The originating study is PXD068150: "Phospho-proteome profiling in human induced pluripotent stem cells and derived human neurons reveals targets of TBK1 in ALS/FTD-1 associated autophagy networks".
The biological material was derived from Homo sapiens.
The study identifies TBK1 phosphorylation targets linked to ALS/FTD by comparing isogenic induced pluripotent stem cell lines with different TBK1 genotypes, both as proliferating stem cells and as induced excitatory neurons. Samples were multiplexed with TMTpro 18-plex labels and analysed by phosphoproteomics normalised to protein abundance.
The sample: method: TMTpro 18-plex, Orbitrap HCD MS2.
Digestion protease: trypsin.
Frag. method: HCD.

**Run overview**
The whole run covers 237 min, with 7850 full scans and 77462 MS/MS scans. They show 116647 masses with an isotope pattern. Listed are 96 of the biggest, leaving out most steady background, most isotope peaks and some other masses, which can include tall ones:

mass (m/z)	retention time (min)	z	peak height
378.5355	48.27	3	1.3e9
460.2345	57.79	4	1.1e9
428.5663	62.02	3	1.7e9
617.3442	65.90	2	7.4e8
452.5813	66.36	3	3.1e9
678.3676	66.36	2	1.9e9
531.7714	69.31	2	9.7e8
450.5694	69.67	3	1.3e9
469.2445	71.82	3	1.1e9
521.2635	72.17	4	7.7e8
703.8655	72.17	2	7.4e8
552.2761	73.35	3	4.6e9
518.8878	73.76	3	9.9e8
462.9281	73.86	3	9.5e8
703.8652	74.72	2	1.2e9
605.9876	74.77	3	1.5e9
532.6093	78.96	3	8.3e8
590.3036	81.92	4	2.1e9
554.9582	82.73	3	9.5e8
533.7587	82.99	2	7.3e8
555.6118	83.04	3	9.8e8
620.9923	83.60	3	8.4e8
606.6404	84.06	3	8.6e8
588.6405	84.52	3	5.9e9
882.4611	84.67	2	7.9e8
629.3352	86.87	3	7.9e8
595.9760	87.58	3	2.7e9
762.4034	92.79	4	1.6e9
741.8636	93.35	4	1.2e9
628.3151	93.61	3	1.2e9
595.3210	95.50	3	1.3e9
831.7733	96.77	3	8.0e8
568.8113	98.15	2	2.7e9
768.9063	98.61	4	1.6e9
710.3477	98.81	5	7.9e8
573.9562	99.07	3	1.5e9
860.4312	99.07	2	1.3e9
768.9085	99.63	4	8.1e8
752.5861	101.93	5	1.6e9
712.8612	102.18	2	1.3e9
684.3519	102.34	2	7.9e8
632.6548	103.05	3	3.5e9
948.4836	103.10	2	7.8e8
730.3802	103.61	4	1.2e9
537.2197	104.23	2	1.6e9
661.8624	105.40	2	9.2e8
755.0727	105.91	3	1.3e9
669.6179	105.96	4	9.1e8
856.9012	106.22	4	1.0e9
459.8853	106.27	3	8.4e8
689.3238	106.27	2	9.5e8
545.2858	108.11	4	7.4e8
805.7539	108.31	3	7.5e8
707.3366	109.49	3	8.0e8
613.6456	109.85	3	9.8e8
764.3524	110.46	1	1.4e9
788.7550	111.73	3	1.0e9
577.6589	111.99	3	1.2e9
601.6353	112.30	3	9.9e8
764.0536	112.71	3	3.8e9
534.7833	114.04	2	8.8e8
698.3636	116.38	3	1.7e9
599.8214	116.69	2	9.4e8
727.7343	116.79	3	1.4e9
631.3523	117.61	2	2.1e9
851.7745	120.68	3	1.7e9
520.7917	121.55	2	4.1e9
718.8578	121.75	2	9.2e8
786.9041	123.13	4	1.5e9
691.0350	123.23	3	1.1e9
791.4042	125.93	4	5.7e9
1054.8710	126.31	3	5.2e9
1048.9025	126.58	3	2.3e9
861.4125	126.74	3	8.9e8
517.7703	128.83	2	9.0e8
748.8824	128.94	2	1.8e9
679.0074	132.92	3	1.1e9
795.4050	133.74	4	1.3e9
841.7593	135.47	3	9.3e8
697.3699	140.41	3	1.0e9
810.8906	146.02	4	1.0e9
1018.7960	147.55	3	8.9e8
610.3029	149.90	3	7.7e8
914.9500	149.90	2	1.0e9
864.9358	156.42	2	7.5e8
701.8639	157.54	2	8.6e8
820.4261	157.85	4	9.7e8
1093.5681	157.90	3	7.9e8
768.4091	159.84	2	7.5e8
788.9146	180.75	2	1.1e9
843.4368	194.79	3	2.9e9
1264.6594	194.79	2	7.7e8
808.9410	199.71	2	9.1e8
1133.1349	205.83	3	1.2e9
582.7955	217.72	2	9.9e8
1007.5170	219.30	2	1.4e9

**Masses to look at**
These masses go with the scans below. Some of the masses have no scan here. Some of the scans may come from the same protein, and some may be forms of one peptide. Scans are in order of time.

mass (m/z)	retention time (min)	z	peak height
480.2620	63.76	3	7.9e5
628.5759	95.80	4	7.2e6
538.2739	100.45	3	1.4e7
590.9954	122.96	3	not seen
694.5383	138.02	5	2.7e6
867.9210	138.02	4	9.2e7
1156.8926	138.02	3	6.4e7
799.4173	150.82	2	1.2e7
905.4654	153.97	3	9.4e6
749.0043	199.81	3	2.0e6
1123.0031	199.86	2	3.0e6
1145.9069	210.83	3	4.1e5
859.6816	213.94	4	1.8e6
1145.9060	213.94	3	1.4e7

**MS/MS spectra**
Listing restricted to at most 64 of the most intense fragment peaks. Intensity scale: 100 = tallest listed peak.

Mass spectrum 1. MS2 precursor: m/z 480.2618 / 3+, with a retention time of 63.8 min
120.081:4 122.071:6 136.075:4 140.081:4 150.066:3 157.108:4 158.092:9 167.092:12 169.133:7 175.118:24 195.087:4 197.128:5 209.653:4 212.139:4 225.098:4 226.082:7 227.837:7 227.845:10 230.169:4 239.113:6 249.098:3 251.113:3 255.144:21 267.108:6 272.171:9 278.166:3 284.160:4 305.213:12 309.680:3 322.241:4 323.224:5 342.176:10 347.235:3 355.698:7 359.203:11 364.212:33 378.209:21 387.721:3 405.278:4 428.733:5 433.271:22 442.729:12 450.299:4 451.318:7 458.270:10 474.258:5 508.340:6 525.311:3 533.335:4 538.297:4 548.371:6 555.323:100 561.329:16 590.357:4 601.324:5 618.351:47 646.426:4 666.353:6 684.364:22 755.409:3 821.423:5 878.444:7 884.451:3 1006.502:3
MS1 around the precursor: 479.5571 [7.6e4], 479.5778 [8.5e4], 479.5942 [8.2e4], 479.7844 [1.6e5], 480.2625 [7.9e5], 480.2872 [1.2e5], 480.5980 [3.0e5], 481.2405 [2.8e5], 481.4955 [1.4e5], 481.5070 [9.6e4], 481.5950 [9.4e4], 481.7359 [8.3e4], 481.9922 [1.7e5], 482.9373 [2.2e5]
Candidate sequences:
1) [TMTpro]-QQGHEPVSPR: high
What each peak is:
* 555.323 = y5
* 618.351 = b3
* 175.118 = y1
* 684.364 = y6
* 433.271 = b1
* 378.209 = b4(2+)
* 255.144 = y2-NH3
* 561.329 = b2
* 167.092 = internal-GH-CO
* 442.729 = b5(2+)
* 305.213 = tag ion
* 359.203 = y3
* 342.176 = y3-NH3
* 458.270 = y4
* 272.171 = y2
* 158.092 = y1-NH3
* 878.444 = y8
* 169.133 = internal-PV-CO
* 267.108 = internal-HE
* 666.353 = y6-H2O
* 239.113 = internal-HE-CO
* 601.324 = b3-NH3
* 474.258 = prec-H2O(3+)
* 821.423 = y7
* 197.128 = internal-PV
* 533.335 = a2
* 157.108 = y1-H2O
* 538.297 = y5-NH3
* 195.087 = internal-GH
* 590.357 = a3
* 405.278 = a1
* 284.160 = internal-PVS
* 1006.502 = y9
* 249.098 = internal-HE-H2O
* 755.409 = b4
* 884.451 = b5
* 278.166 = y5(2+)

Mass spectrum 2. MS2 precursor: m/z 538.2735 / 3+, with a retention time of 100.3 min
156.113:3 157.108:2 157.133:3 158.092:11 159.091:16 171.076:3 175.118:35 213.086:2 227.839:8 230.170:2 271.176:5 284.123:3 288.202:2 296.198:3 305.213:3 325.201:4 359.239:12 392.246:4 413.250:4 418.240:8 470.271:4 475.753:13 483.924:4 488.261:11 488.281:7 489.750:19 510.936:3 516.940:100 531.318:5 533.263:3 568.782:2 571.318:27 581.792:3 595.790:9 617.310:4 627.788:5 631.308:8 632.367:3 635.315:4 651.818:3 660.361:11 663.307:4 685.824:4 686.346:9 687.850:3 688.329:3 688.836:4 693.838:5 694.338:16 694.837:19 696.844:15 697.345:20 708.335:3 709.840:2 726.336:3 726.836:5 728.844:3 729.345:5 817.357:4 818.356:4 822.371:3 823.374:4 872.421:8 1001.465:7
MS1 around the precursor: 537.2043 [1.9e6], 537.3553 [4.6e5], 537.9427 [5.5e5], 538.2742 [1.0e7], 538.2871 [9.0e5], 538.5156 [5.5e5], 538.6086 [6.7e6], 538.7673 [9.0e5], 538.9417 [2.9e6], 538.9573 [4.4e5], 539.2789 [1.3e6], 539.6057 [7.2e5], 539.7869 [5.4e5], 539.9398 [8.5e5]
Candidate sequences:
1) [TMTpro]-SREWDM[Oxidation]EALR: high
What each peak is:
* 516.940 = prec-CH4SO(3+)
* 175.118 = y1
* 571.318 = y5-CH4SO
* 489.750 = b5(2+)
* 159.091 = imm(W)
* 359.239 = y3
* 660.361 = b3-NH3
* 158.092 = y1-NH3
* 686.346 = y6-CH4SO
* 872.421 = y7-CH4SO
* 488.281 = y4
* 1001.465 = y8-CH4SO
* 271.176 = y2-NH3
* 627.788 = b7(2+)
* 531.318 = b2-NH3
* 392.246 = b1
* 663.307 = b8(2+)
* 617.310 = y5-H2O
* 635.315 = y5
* 470.271 = y4-H2O
* 305.213 = tag ion
* 288.202 = y2
* 157.108 = y1-H2O

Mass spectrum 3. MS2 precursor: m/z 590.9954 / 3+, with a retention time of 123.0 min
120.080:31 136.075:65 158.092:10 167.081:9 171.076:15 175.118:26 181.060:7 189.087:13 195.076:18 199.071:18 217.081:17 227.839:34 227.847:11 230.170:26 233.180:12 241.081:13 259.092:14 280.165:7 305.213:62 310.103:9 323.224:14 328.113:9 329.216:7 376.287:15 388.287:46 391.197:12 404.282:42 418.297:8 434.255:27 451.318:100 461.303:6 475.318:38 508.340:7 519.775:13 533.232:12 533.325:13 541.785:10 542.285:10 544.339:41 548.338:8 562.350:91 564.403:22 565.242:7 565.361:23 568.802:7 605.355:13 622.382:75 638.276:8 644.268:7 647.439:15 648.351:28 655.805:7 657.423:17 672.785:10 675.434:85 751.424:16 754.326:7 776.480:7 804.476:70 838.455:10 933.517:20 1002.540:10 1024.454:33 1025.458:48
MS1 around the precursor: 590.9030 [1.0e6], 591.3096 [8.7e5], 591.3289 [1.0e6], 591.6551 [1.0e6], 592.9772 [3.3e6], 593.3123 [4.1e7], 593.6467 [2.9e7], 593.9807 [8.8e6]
Candidate sequences:
1) [TMTpro]-VASLEESEGNK[TMTpro]: high
What each peak is:
* 451.318 = y1
* 562.350 = b3
* 675.434 = b4
* 622.382 = y3
* 804.476 = b5
* 305.213 = tag ion
* 404.282 = b1
* 544.339 = b3-H2O
* 475.318 = b2
* 565.361 = y2
* 933.517 = b6
* 199.071 = internal-ES-H2O
* 217.081 = internal-ES
* 657.423 = b4-H2O
* 751.424 = y4
* 647.439 = a4
* 376.287 = a1
* 259.092 = internal-EE
* 241.081 = internal-EE-H2O
* 189.087 = internal-ES-CO
* 605.355 = y3-NH3
* 838.455 = y5
* 1002.540 = b7-H2O
* 548.338 = y2-NH3
* 776.480 = a5

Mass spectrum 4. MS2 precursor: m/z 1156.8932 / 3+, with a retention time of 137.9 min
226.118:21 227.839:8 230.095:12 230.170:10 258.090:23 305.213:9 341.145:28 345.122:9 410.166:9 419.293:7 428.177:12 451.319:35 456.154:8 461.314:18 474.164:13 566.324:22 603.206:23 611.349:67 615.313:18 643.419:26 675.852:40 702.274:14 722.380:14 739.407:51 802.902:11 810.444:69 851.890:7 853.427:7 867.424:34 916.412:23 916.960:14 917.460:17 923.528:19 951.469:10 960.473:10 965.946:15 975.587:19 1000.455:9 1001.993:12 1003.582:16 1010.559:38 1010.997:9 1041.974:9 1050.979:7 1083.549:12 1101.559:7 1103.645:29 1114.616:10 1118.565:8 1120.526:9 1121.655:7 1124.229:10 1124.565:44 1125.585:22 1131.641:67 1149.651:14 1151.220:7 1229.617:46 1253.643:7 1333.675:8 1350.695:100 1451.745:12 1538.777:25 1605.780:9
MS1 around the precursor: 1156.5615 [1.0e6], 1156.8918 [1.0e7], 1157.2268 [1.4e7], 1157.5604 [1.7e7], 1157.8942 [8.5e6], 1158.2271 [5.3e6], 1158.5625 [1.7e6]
Candidate sequences:
1) [TMTpro]-RIS[Phospho]SSSVQPC[Carbamidomethyl]SEEVSTPQDSLAQC[Carbamidomethyl]K[TMTpro]: very low
2) [TMTpro]-RISSS[Phospho]SVQPC[Carbamidomethyl]SEEVSTPQDSLAQC[Carbamidomethyl]K[TMTpro]: very low
3) [TMTpro]-RISS[Phospho]SSVQPC[Carbamidomethyl]SEEVSTPQDSLAQC[Carbamidomethyl]K[TMTpro]: very low
4) [TMTpro]-RISSSS[Phospho]VQPC[Carbamidomethyl]SEEVSTPQDSLAQC[Carbamidomethyl]K[TMTpro]: very low
What each peak is (top candidate):
* 1350.695 = y9
* 810.444 = y4
* 1131.641 = b8-H3PO4
* 611.349 = y2
* 739.407 = y3
* 1229.617 = b8
* 675.852 = y9(2+)
* 1010.559 = y6
* 451.319 = y1
* 867.424 = b13-H3PO4(2+)
* 341.145 = internal-PQD
* 643.419 = b3-H3PO4
* 1538.777 = y11
* 603.206 = internal-PC[Carbamidomethyl]SEE
* 916.412 = b13(2+)
* 258.090 = internal-PC[Carbamidomethyl]
* 566.324 = b8-H3PO4(2+)
* 1125.585 = y7
* 226.118 = internal-QP
* 923.528 = y5
* 615.313 = b8(2+)
* 461.314 = b1
* 917.460 = b14-H3PO4(2+) 13C
* 1003.582 = b7-H3PO4
* 965.946 = b14(2+)
* 702.274 = internal-PC[Carbamidomethyl]SEEV
* 722.380 = y3-NH3
* 916.960 = b14-H3PO4(2+)
* 474.164 = internal-PC[Carbamidomethyl]SE
* 230.095 = internal-PC[Carbamidomethyl]-CO
* 428.177 = internal-PQDS
* 1451.745 = y10
* 1083.549 = b7-H2O
* 802.902 = b12-H3PO4(2+)
* 960.473 = b15-H3PO4(2+)
* 1124.229 = prec-H3PO4(3+)
* 305.213 = tag ion
* 1000.455 = b15-H2O(2+)
* 1010.997 = b16-H3PO4(2+)
* 345.122 = internal-PC[Carbamidomethyl]S
* 1120.526 = y17(2+)
* 1333.675 = y9-NH3
* 1050.979 = b16-H2O(2+)
* 1101.559 = b7
* 1253.643 = y8
* 851.890 = b12(2+)
* 1151.220 = prec-NH3(3+)

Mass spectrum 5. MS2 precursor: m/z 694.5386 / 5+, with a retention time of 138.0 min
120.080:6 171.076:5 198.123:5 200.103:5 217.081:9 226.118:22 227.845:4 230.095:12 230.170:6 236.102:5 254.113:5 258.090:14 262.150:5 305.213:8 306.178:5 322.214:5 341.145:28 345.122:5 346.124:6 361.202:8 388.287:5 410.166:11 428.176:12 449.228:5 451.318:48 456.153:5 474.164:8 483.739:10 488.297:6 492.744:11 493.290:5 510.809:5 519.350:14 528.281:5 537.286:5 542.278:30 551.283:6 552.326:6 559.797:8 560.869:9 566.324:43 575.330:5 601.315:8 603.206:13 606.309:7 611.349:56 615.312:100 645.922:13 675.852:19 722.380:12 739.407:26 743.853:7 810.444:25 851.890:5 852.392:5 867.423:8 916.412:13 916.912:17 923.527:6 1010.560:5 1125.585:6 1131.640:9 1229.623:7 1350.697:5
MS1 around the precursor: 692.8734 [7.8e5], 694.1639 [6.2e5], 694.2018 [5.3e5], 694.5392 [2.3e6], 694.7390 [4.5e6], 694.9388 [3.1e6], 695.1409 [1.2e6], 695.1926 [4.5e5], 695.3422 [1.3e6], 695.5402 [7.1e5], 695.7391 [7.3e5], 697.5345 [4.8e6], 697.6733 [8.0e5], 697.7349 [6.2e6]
Candidate sequences:
1) [TMTpro]-RIS[Phospho]SSSVQPC[Carbamidomethyl]SEEVSTPQDSLAQC[Carbamidomethyl]K[TMTpro]: low
2) [TMTpro]-RISSSS[Phospho]VQPC[Carbamidomethyl]SEEVSTPQDSLAQC[Carbamidomethyl]K[TMTpro]: very low
3) [TMTpro]-RISSS[Phospho]SVQPC[Carbamidomethyl]SEEVSTPQDSLAQC[Carbamidomethyl]K[TMTpro]: very low
4) [TMTpro]-RISS[Phospho]SSVQPC[Carbamidomethyl]SEEVSTPQDSLAQC[Carbamidomethyl]K[TMTpro]: very low
What each peak is (top candidate):
* 615.312 = b8(2+)
* 611.349 = y2
* 451.318 = y1
* 566.324 = b8-H3PO4(2+)
* 542.278 = b7-H2O(2+)
* 341.145 = internal-PQD
* 739.407 = y3
* 810.444 = y4
* 226.118 = internal-QP
* 675.852 = y9(2+)
* 916.912 = b13(2+) 13C
* 258.090 = internal-PC[Carbamidomethyl]
* 916.412 = b13(2+)
* 603.206 = internal-PC[Carbamidomethyl]SEE
* 722.380 = y3-NH3
* 230.095 = internal-PC[Carbamidomethyl]-CO
* 428.176 = internal-PQDS
* 492.744 = b6-H2O(2+)
* 1131.640 = b8-H3PO4
* 217.081 = internal-SE
* 305.213 = tag ion
* 474.164 = internal-PC[Carbamidomethyl]SE
* 867.423 = b13-H3PO4(2+)
* 1229.623 = b8
* 743.853 = b10(2+)
* 606.309 = b8-H2O(2+)
* 1125.585 = y7
* 923.527 = y5
* 551.283 = b7(2+)
* 346.124 = internal-SEE
* 852.392 = b12(2+) 13C
* 449.228 = b5-H2O(2+)
* 322.214 = b3-H3PO4(2+)
* 345.122 = internal-PC[Carbamidomethyl]S
* 198.123 = internal-QP-CO
* 1010.560 = y6
* 200.103 = internal-AQ
* 306.178 = y2(2+)
* 1350.697 = y9
* 851.890 = b12(2+)

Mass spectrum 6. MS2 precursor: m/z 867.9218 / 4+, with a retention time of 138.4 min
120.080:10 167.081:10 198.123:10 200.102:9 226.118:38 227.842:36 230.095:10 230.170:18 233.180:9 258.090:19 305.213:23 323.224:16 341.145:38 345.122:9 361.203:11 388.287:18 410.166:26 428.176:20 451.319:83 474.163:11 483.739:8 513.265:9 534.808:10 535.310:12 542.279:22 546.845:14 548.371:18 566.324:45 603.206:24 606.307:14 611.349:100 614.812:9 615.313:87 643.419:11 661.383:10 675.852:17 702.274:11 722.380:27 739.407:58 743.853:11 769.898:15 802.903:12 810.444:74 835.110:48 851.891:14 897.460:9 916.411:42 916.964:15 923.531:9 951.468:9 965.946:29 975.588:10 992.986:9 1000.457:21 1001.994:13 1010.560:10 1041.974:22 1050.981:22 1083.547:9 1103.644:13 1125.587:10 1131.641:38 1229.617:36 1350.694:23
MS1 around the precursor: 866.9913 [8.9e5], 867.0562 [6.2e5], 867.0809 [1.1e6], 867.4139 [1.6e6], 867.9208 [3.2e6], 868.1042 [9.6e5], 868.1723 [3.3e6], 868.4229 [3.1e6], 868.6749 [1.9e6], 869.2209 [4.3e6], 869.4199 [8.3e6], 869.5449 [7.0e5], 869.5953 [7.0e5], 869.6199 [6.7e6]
Candidate sequences:
1) [TMTpro]-RISSS[Phospho]SVQPC[Carbamidomethyl]SEEVSTPQDSLAQC[Carbamidomethyl]K[TMTpro]: low
2) [TMTpro]-RISSSS[Phospho]VQPC[Carbamidomethyl]SEEVSTPQDSLAQC[Carbamidomethyl]K[TMTpro]: very low
3) [TMTpro]-RISS[Phospho]SSVQPC[Carbamidomethyl]SEEVSTPQDSLAQC[Carbamidomethyl]K[TMTpro]: very low
4) [TMTpro]-RIS[Phospho]SSSVQPC[Carbamidomethyl]SEEVSTPQDSLAQC[Carbamidomethyl]K[TMTpro]: very low
What each peak is (top candidate):
* 611.349 = y2
* 615.313 = b8(2+)
* 451.319 = y1
* 810.444 = y4
* 739.407 = y3
* 566.324 = b8-H3PO4(2+)
* 916.411 = b13(2+)
* 226.118 = internal-QP
* 341.145 = internal-PQD
* 1131.641 = b8-H3PO4
* 1229.617 = b8
* 965.946 = b14(2+)
* 722.380 = y3-NH3
* 603.206 = internal-PC[Carbamidomethyl]SEE
* 1350.694 = y9
* 305.213 = tag ion
* 1050.981 = b16-H2O(2+)
* 542.279 = b7-H2O(2+)
* 1000.457 = b15-H2O(2+)
* 428.176 = internal-PQDS
* 258.090 = internal-PC[Carbamidomethyl]
* 675.852 = y9(2+)
* 916.964 = b14-H3PO4(2+)
* 769.898 = y11(2+)
* 606.307 = b8-H2O(2+)
* 851.891 = b12(2+)
* 802.903 = b12-H3PO4(2+)
* 474.163 = internal-PC[Carbamidomethyl]SE
* 643.419 = b3-H2O
* 702.274 = internal-PC[Carbamidomethyl]SEEV
* 743.853 = b10(2+)
* 1125.587 = y7
* 1010.560 = y6
* 198.123 = internal-QP-CO
* 230.095 = internal-PC[Carbamidomethyl]-CO
* 200.102 = internal-AQ
* 345.122 = internal-PC[Carbamidomethyl]S
* 923.531 = y5
* 1083.547 = b7-H2O

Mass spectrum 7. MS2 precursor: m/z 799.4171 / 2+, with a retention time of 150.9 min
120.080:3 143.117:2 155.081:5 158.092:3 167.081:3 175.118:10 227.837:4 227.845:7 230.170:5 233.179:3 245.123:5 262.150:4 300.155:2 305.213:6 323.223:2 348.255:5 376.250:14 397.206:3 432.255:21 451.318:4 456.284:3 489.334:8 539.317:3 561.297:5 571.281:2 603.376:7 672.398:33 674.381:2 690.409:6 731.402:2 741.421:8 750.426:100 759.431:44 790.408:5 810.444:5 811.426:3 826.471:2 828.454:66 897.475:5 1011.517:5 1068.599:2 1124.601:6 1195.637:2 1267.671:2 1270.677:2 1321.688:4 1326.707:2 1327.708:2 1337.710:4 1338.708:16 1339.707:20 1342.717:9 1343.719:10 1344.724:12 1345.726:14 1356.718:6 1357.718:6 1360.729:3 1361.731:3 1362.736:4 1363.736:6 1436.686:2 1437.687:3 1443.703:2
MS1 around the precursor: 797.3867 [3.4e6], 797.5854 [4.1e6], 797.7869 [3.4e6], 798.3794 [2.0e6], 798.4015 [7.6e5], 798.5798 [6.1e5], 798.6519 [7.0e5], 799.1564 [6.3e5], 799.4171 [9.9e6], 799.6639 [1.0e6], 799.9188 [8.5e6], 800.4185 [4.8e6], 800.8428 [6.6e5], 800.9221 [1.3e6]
Candidate sequences:
1) [TMTpro]-ALNS[Phospho]PGIEGLSR: high
What each peak is:
* 750.426 = prec-H3PO4(2+)
* 828.454 = y8
* 672.398 = b4-H3PO4
* 432.255 = y4
* 376.250 = b1
* 175.118 = y1
* 489.334 = b2
* 603.376 = b3
* 305.213 = tag ion
* 1124.601 = y11-H3PO4
* 897.475 = y9-H3PO4
* 1011.517 = y10-H3PO4
* 348.255 = a1
* 561.297 = y5
* 245.123 = y2-NH3
* 155.081 = internal-PG
* 810.444 = y8-H2O
* 790.408 = prec-H2O(2+)
* 262.150 = y2
* 158.092 = y1-NH3
* 811.426 = y8-NH3
* 397.206 = internal-PGIE
* 674.381 = y6
* 300.155 = internal-GIE
* 826.471 = b6-H3PO4
* 1068.599 = b8-H3PO4
* 731.402 = y7

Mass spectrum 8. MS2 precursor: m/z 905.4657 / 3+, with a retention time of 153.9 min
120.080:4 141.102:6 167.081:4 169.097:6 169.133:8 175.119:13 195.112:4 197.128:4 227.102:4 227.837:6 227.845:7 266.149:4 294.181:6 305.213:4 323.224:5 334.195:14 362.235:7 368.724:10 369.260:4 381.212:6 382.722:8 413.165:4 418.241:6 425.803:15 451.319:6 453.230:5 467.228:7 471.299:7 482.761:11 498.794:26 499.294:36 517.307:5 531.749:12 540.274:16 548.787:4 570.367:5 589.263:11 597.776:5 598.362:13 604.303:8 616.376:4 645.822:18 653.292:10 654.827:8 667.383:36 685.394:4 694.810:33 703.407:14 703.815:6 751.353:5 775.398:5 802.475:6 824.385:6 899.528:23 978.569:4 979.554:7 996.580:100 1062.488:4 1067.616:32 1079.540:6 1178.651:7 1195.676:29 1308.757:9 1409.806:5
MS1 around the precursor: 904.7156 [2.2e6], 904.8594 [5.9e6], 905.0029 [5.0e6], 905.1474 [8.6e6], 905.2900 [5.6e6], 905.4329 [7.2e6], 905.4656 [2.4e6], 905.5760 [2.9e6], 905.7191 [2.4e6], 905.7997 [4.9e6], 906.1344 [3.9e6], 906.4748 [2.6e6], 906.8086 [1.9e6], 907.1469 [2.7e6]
Candidate sequences:
1) [TMTpro]-GHVS[Phospho]PAEDQTIQAPPVSVSALAR: high
What each peak is:
* 996.580 = y10
* 499.294 = b2
* 667.383 = b4-H3PO4
* 694.810 = b10-H2O(2+)
* 1067.616 = y11
* 1195.676 = y12
* 498.794 = y10(2+)
* 899.528 = y9
* 540.274 = b8-H3PO4(2+)
* 334.195 = b4-H3PO4(2+)
* 703.407 = y7
* 175.119 = y1
* 598.362 = b3
* 531.749 = b7(2+)
* 482.761 = b7-H3PO4(2+)
* 589.263 = b8(2+)
* 653.292 = b9(2+)
* 1308.757 = y13
* 654.827 = b10-H3PO4(2+)
* 382.722 = b5-H3PO4(2+)
* 604.303 = b9-H3PO4(2+)
* 169.133 = internal-PV-CO
* 979.554 = y10-NH3
* 1178.651 = y12-NH3
* 471.299 = a2
* 467.228 = b6(2+)
* 362.235 = b1
* 824.385 = b12(2+)
* 141.102 = internal-PA-CO
* 703.815 = b10(2+)
* 802.475 = y8
* 381.212 = internal-PPVS
* 294.181 = internal-PPV
* 418.241 = b6-H3PO4(2+)
* 1079.540 = b8-H3PO4
* 169.097 = internal-PA
* 1409.806 = y14
* 517.307 = y5
* 775.398 = b12-H3PO4(2+)
* 570.367 = a3
* 751.353 = b11-H2O(2+)
* 197.128 = internal-PV
* 685.394 = y7-H2O
* 413.165 = internal-PAED
* 195.112 = internal-PP
* 1062.488 = b7
* 305.213 = tag ion
* 978.569 = y10-H2O
* 266.149 = internal-APP
* 616.376 = y6

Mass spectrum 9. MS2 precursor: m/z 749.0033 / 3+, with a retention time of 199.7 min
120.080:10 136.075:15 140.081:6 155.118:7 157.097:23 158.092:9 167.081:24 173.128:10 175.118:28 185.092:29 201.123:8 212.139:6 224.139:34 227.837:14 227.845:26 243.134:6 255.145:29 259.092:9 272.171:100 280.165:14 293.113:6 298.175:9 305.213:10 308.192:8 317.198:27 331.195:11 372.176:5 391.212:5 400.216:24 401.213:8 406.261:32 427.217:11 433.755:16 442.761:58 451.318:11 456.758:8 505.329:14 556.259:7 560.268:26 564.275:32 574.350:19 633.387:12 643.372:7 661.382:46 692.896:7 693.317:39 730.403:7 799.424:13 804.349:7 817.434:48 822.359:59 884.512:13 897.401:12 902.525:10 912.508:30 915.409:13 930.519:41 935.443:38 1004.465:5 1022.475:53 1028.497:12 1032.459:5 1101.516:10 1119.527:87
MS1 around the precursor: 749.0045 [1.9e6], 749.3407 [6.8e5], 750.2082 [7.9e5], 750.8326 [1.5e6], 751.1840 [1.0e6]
Candidate sequences:
1) [TMTpro]-TVS[Phospho]SSS[Phospho]LPSLEEYEPR: low
2) [TMTpro]-TVS[Phospho]SS[Phospho]SLPSLEEYEPR: very low
3) [TMTpro]-TVSS[Phospho]S[Phospho]SLPSLEEYEPR: very low
4) [TMTpro]-TVSS[Phospho]SS[Phospho]LPSLEEYEPR: very low
What each peak is (top candidate):
* 272.171 = y2
* 1119.527 = y9
* 822.359 = y6
* 1022.475 = y8
* 661.382 = b4-H3PO4
* 693.317 = y5
* 935.443 = y7
* 406.261 = b1
* 564.275 = y4
* 255.145 = y2-NH3
* 185.092 = internal-PS
* 175.118 = y1
* 560.268 = y9(2+)
* 167.081 = internal-PS-H2O
* 157.097 = internal-PS-CO
* 574.350 = b3-H3PO4
* 136.075 = imm(Y)
* 505.329 = b2
* 280.165 = internal-LPS-H2O
* 915.409 = b6-H3PO4
* 1028.497 = b7-H3PO4
* 427.217 = internal-PSLE
* 305.213 = tag ion
* 1101.516 = y9-H2O
* 173.128 = internal-SL-CO
* 298.175 = internal-LPS
* 158.092 = y1-NH3
* 259.092 = internal-EE
* 201.123 = internal-SL
* 401.213 = y3
* 556.259 = internal-PSLEE
* 804.349 = y6-H2O
* 293.113 = internal-EY
* 243.134 = internal-LE
* 372.176 = internal-LEE
* 1004.465 = y8-H2O

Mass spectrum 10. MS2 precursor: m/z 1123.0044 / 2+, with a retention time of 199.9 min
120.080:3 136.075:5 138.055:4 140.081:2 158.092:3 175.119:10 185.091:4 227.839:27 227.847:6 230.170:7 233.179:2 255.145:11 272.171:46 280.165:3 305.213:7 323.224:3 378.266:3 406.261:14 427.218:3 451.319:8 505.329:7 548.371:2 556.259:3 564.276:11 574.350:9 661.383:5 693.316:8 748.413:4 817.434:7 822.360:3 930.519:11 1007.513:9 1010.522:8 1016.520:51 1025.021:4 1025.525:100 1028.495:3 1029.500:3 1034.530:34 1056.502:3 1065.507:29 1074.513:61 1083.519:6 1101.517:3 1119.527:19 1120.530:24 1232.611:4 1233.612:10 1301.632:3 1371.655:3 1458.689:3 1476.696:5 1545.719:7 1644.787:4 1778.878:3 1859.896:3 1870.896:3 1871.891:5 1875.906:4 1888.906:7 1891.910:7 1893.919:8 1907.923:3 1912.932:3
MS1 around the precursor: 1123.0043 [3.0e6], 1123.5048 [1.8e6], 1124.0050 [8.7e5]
Candidate sequences:
1) [TMTpro]-TVS[Phospho]SSS[Phospho]LPSLEEYEPR: medium
2) [TMTpro]-TVSS[Phospho]SS[Phospho]LPSLEEYEPR: very low
3) [TMTpro]-TVSSS[Phospho]S[Phospho]LPSLEEYEPR: very low
What each peak is (top candidate):
* 272.171 = y2
* 1120.530 = y9 13C
* 1119.527 = y9
* 406.261 = b1
* 255.145 = y2-NH3
* 564.276 = y4
* 175.119 = y1
* 574.350 = b3-H3PO4
* 693.316 = y5
* 305.213 = tag ion
* 505.329 = b2
* 661.383 = b4-H3PO4
* 136.075 = imm(Y)
* 1232.611 = y10
* 748.413 = b5-H3PO4
* 822.360 = y6
* 1301.632 = y11-H3PO4
* 158.092 = y1-NH3
* 556.259 = internal-PSLEE
* 378.266 = a1
* 427.218 = internal-PSLE
* 1029.500 = b7-H3PO4 13C
* 1101.517 = y9-H2O
* 1028.495 = b7-H3PO4

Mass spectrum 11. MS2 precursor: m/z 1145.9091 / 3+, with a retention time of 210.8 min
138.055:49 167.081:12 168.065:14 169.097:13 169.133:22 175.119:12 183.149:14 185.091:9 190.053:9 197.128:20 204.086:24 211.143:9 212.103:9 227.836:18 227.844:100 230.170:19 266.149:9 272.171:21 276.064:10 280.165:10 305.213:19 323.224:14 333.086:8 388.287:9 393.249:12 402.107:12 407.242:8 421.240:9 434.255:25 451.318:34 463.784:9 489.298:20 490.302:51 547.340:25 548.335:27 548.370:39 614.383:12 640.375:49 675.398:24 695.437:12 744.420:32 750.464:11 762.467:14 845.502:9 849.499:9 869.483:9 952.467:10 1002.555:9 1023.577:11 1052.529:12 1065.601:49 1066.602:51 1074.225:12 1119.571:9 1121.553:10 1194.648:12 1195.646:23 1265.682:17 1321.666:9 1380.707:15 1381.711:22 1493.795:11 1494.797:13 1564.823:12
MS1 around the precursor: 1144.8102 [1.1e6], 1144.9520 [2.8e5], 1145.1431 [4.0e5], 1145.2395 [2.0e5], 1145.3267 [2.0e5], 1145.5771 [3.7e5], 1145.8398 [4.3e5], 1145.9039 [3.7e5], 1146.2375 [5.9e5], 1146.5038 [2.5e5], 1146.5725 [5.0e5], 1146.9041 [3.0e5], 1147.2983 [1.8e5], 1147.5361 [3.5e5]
Candidate sequences:
1) [TMTpro]-EIQS[Phospho]PLSSIC[Carbamidomethyl]DGSIALDAEPVTQPASLPR: high
What each peak is:
* 1066.602 = y10 13C
* 1065.601 = y10
* 640.375 = y6
* 744.420 = b4-H3PO4
* 434.255 = b1
* 547.340 = b2
* 675.398 = b3
* 1381.711 = y13 13C
* 272.171 = y2
* 305.213 = tag ion
* 1265.682 = y12
* 1380.707 = y13
* 1494.797 = y14 13C
* 1052.529 = b6
* 1564.823 = y15
* 1194.648 = y11
* 175.119 = y1
* 1493.795 = y14
* 1121.553 = b7-H2O
* 1321.666 = b9-H2O
* 869.483 = y8
* 333.086 = internal-C[Carbamidomethyl]DG

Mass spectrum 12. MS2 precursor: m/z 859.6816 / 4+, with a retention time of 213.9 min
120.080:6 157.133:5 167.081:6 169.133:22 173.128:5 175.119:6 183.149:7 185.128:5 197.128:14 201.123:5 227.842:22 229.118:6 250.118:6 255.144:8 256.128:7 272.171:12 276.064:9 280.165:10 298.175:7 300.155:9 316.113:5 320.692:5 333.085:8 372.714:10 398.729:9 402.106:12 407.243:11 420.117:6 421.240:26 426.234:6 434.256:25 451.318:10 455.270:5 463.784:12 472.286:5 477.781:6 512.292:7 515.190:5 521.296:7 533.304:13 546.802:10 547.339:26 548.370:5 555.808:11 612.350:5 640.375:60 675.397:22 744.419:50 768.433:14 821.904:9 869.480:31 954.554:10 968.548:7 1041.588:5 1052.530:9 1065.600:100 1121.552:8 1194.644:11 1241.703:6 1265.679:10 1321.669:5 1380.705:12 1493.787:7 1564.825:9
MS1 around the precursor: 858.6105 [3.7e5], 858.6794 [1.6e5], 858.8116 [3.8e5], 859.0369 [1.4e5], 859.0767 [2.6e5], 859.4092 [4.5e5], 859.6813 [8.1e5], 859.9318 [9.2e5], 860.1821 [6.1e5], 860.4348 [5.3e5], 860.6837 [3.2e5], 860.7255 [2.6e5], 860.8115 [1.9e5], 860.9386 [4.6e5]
Same neutral mass as scan 11, in a different charge state, but 3 min later. Recurring here: scan 11's y6, y8, y10, y11, y12, y13, y14 and y15.
Candidate sequences:
1) [TMTpro]-EIQS[Phospho]PLSSIC[Carbamidomethyl]DGSIALDAEPVTQPASLPR: high
What each peak is:
* 1065.600 = y10
* 640.375 = y6
* 744.419 = b4-H3PO4
* 869.480 = y8
* 547.339 = b2
* 434.256 = b1
* 169.133 = internal-PV-CO
* 675.397 = b3
* 197.128 = internal-PV
* 768.433 = y7
* 533.304 = y10(2+)
* 272.171 = y2
* 1380.705 = y13
* 1194.644 = y11
* 1265.679 = y12
* 280.165 = internal-PLS-H2O
* 954.554 = b6-H3PO4
* 276.064 = internal-C[Carbamidomethyl]D
* 1052.530 = b6
* 1564.825 = y15
* 300.155 = internal-ALD
* 255.144 = y2-NH3
* 333.085 = internal-C[Carbamidomethyl]DG
* 1121.552 = b7-H2O
* 298.175 = internal-PLS
* 968.548 = y9
* 256.128 = internal-PAS
* 1493.787 = y14
* 420.117 = internal-C[Carbamidomethyl]DGS
* 1241.703 = b9-H3PO4
* 426.234 = internal-PVTQ
* 175.119 = y1
* 229.118 = internal-LD
* 201.123 = internal-LS
* 1041.588 = b7-H3PO4
* 157.133 = internal-IA-CO
* 1321.669 = b9-H2O
* 320.692 = y6(2+)
* 185.128 = internal-IA
* 316.113 = internal-DAE
* 472.286 = y4
* 173.128 = internal-LS-CO

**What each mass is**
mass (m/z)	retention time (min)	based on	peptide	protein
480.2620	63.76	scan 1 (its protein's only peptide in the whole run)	[TMTpro]-QQGHEPVSPR	WAC (rests on one peptide)
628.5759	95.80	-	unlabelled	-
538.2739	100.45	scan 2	[TMTpro]-SREWDM[Oxidation]EALR	CKAP4
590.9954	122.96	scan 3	[TMTpro]-VASLEESEGNK[TMTpro]	CKAP4
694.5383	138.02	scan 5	[TMTpro]-RIS[Phospho]SSSVQPC[Carbamidomethyl]SEEVSTPQDSLAQC[Carbamidomethyl]K[TMTpro] (site uncertain)	HELZ
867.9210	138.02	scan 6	[TMTpro]-RISSS[Phospho]SVQPC[Carbamidomethyl]SEEVSTPQDSLAQC[Carbamidomethyl]K[TMTpro] (site uncertain)	HELZ
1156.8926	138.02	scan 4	[TMTpro]-RIS[Phospho]SSSVQPC[Carbamidomethyl]SEEVSTPQDSLAQC[Carbamidomethyl]K[TMTpro] (site uncertain)	HELZ
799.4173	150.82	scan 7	[TMTpro]-ALNS[Phospho]PGIEGLSR	POU2F1
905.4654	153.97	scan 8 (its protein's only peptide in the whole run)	[TMTpro]-GHVS[Phospho]PAEDQTIQAPPVSVSALAR	RUBCN (rests on one peptide)
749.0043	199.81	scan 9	[TMTpro]-TVS[Phospho]SSS[Phospho]LPSLEEYEPR (site uncertain)	HELZ
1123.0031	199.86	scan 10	[TMTpro]-TVS[Phospho]SSS[Phospho]LPSLEEYEPR (site uncertain)	HELZ
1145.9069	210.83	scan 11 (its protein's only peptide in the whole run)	[TMTpro]-EIQS[Phospho]PLSSIC[Carbamidomethyl]DGSIALDAEPVTQPASLPR	WDCP (rests on one peptide)
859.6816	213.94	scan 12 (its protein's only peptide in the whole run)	[TMTpro]-EIQS[Phospho]PLSSIC[Carbamidomethyl]DGSIALDAEPVTQPASLPR	WDCP (rests on one peptide)
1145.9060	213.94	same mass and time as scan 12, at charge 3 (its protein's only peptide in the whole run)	[TMTpro]-EIQS[Phospho]PLSSIC[Carbamidomethyl]DGSIALDAEPVTQPASLPR	WDCP (rests on one peptide)

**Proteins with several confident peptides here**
- Scans 2 and 3: 2 peptides of Cytoskeleton-associated protein 4 (CKAP4, Q07065). These scans cover residues 273-283 and 302-311 of its 602 residues.
- Scans 4, 5, 6, 9 and 10: 2 peptides of Probable helicase with zinc finger domain (HELZ, P42694). These scans cover residues 1736-1751 and 1761-1785 of its 1942 residues.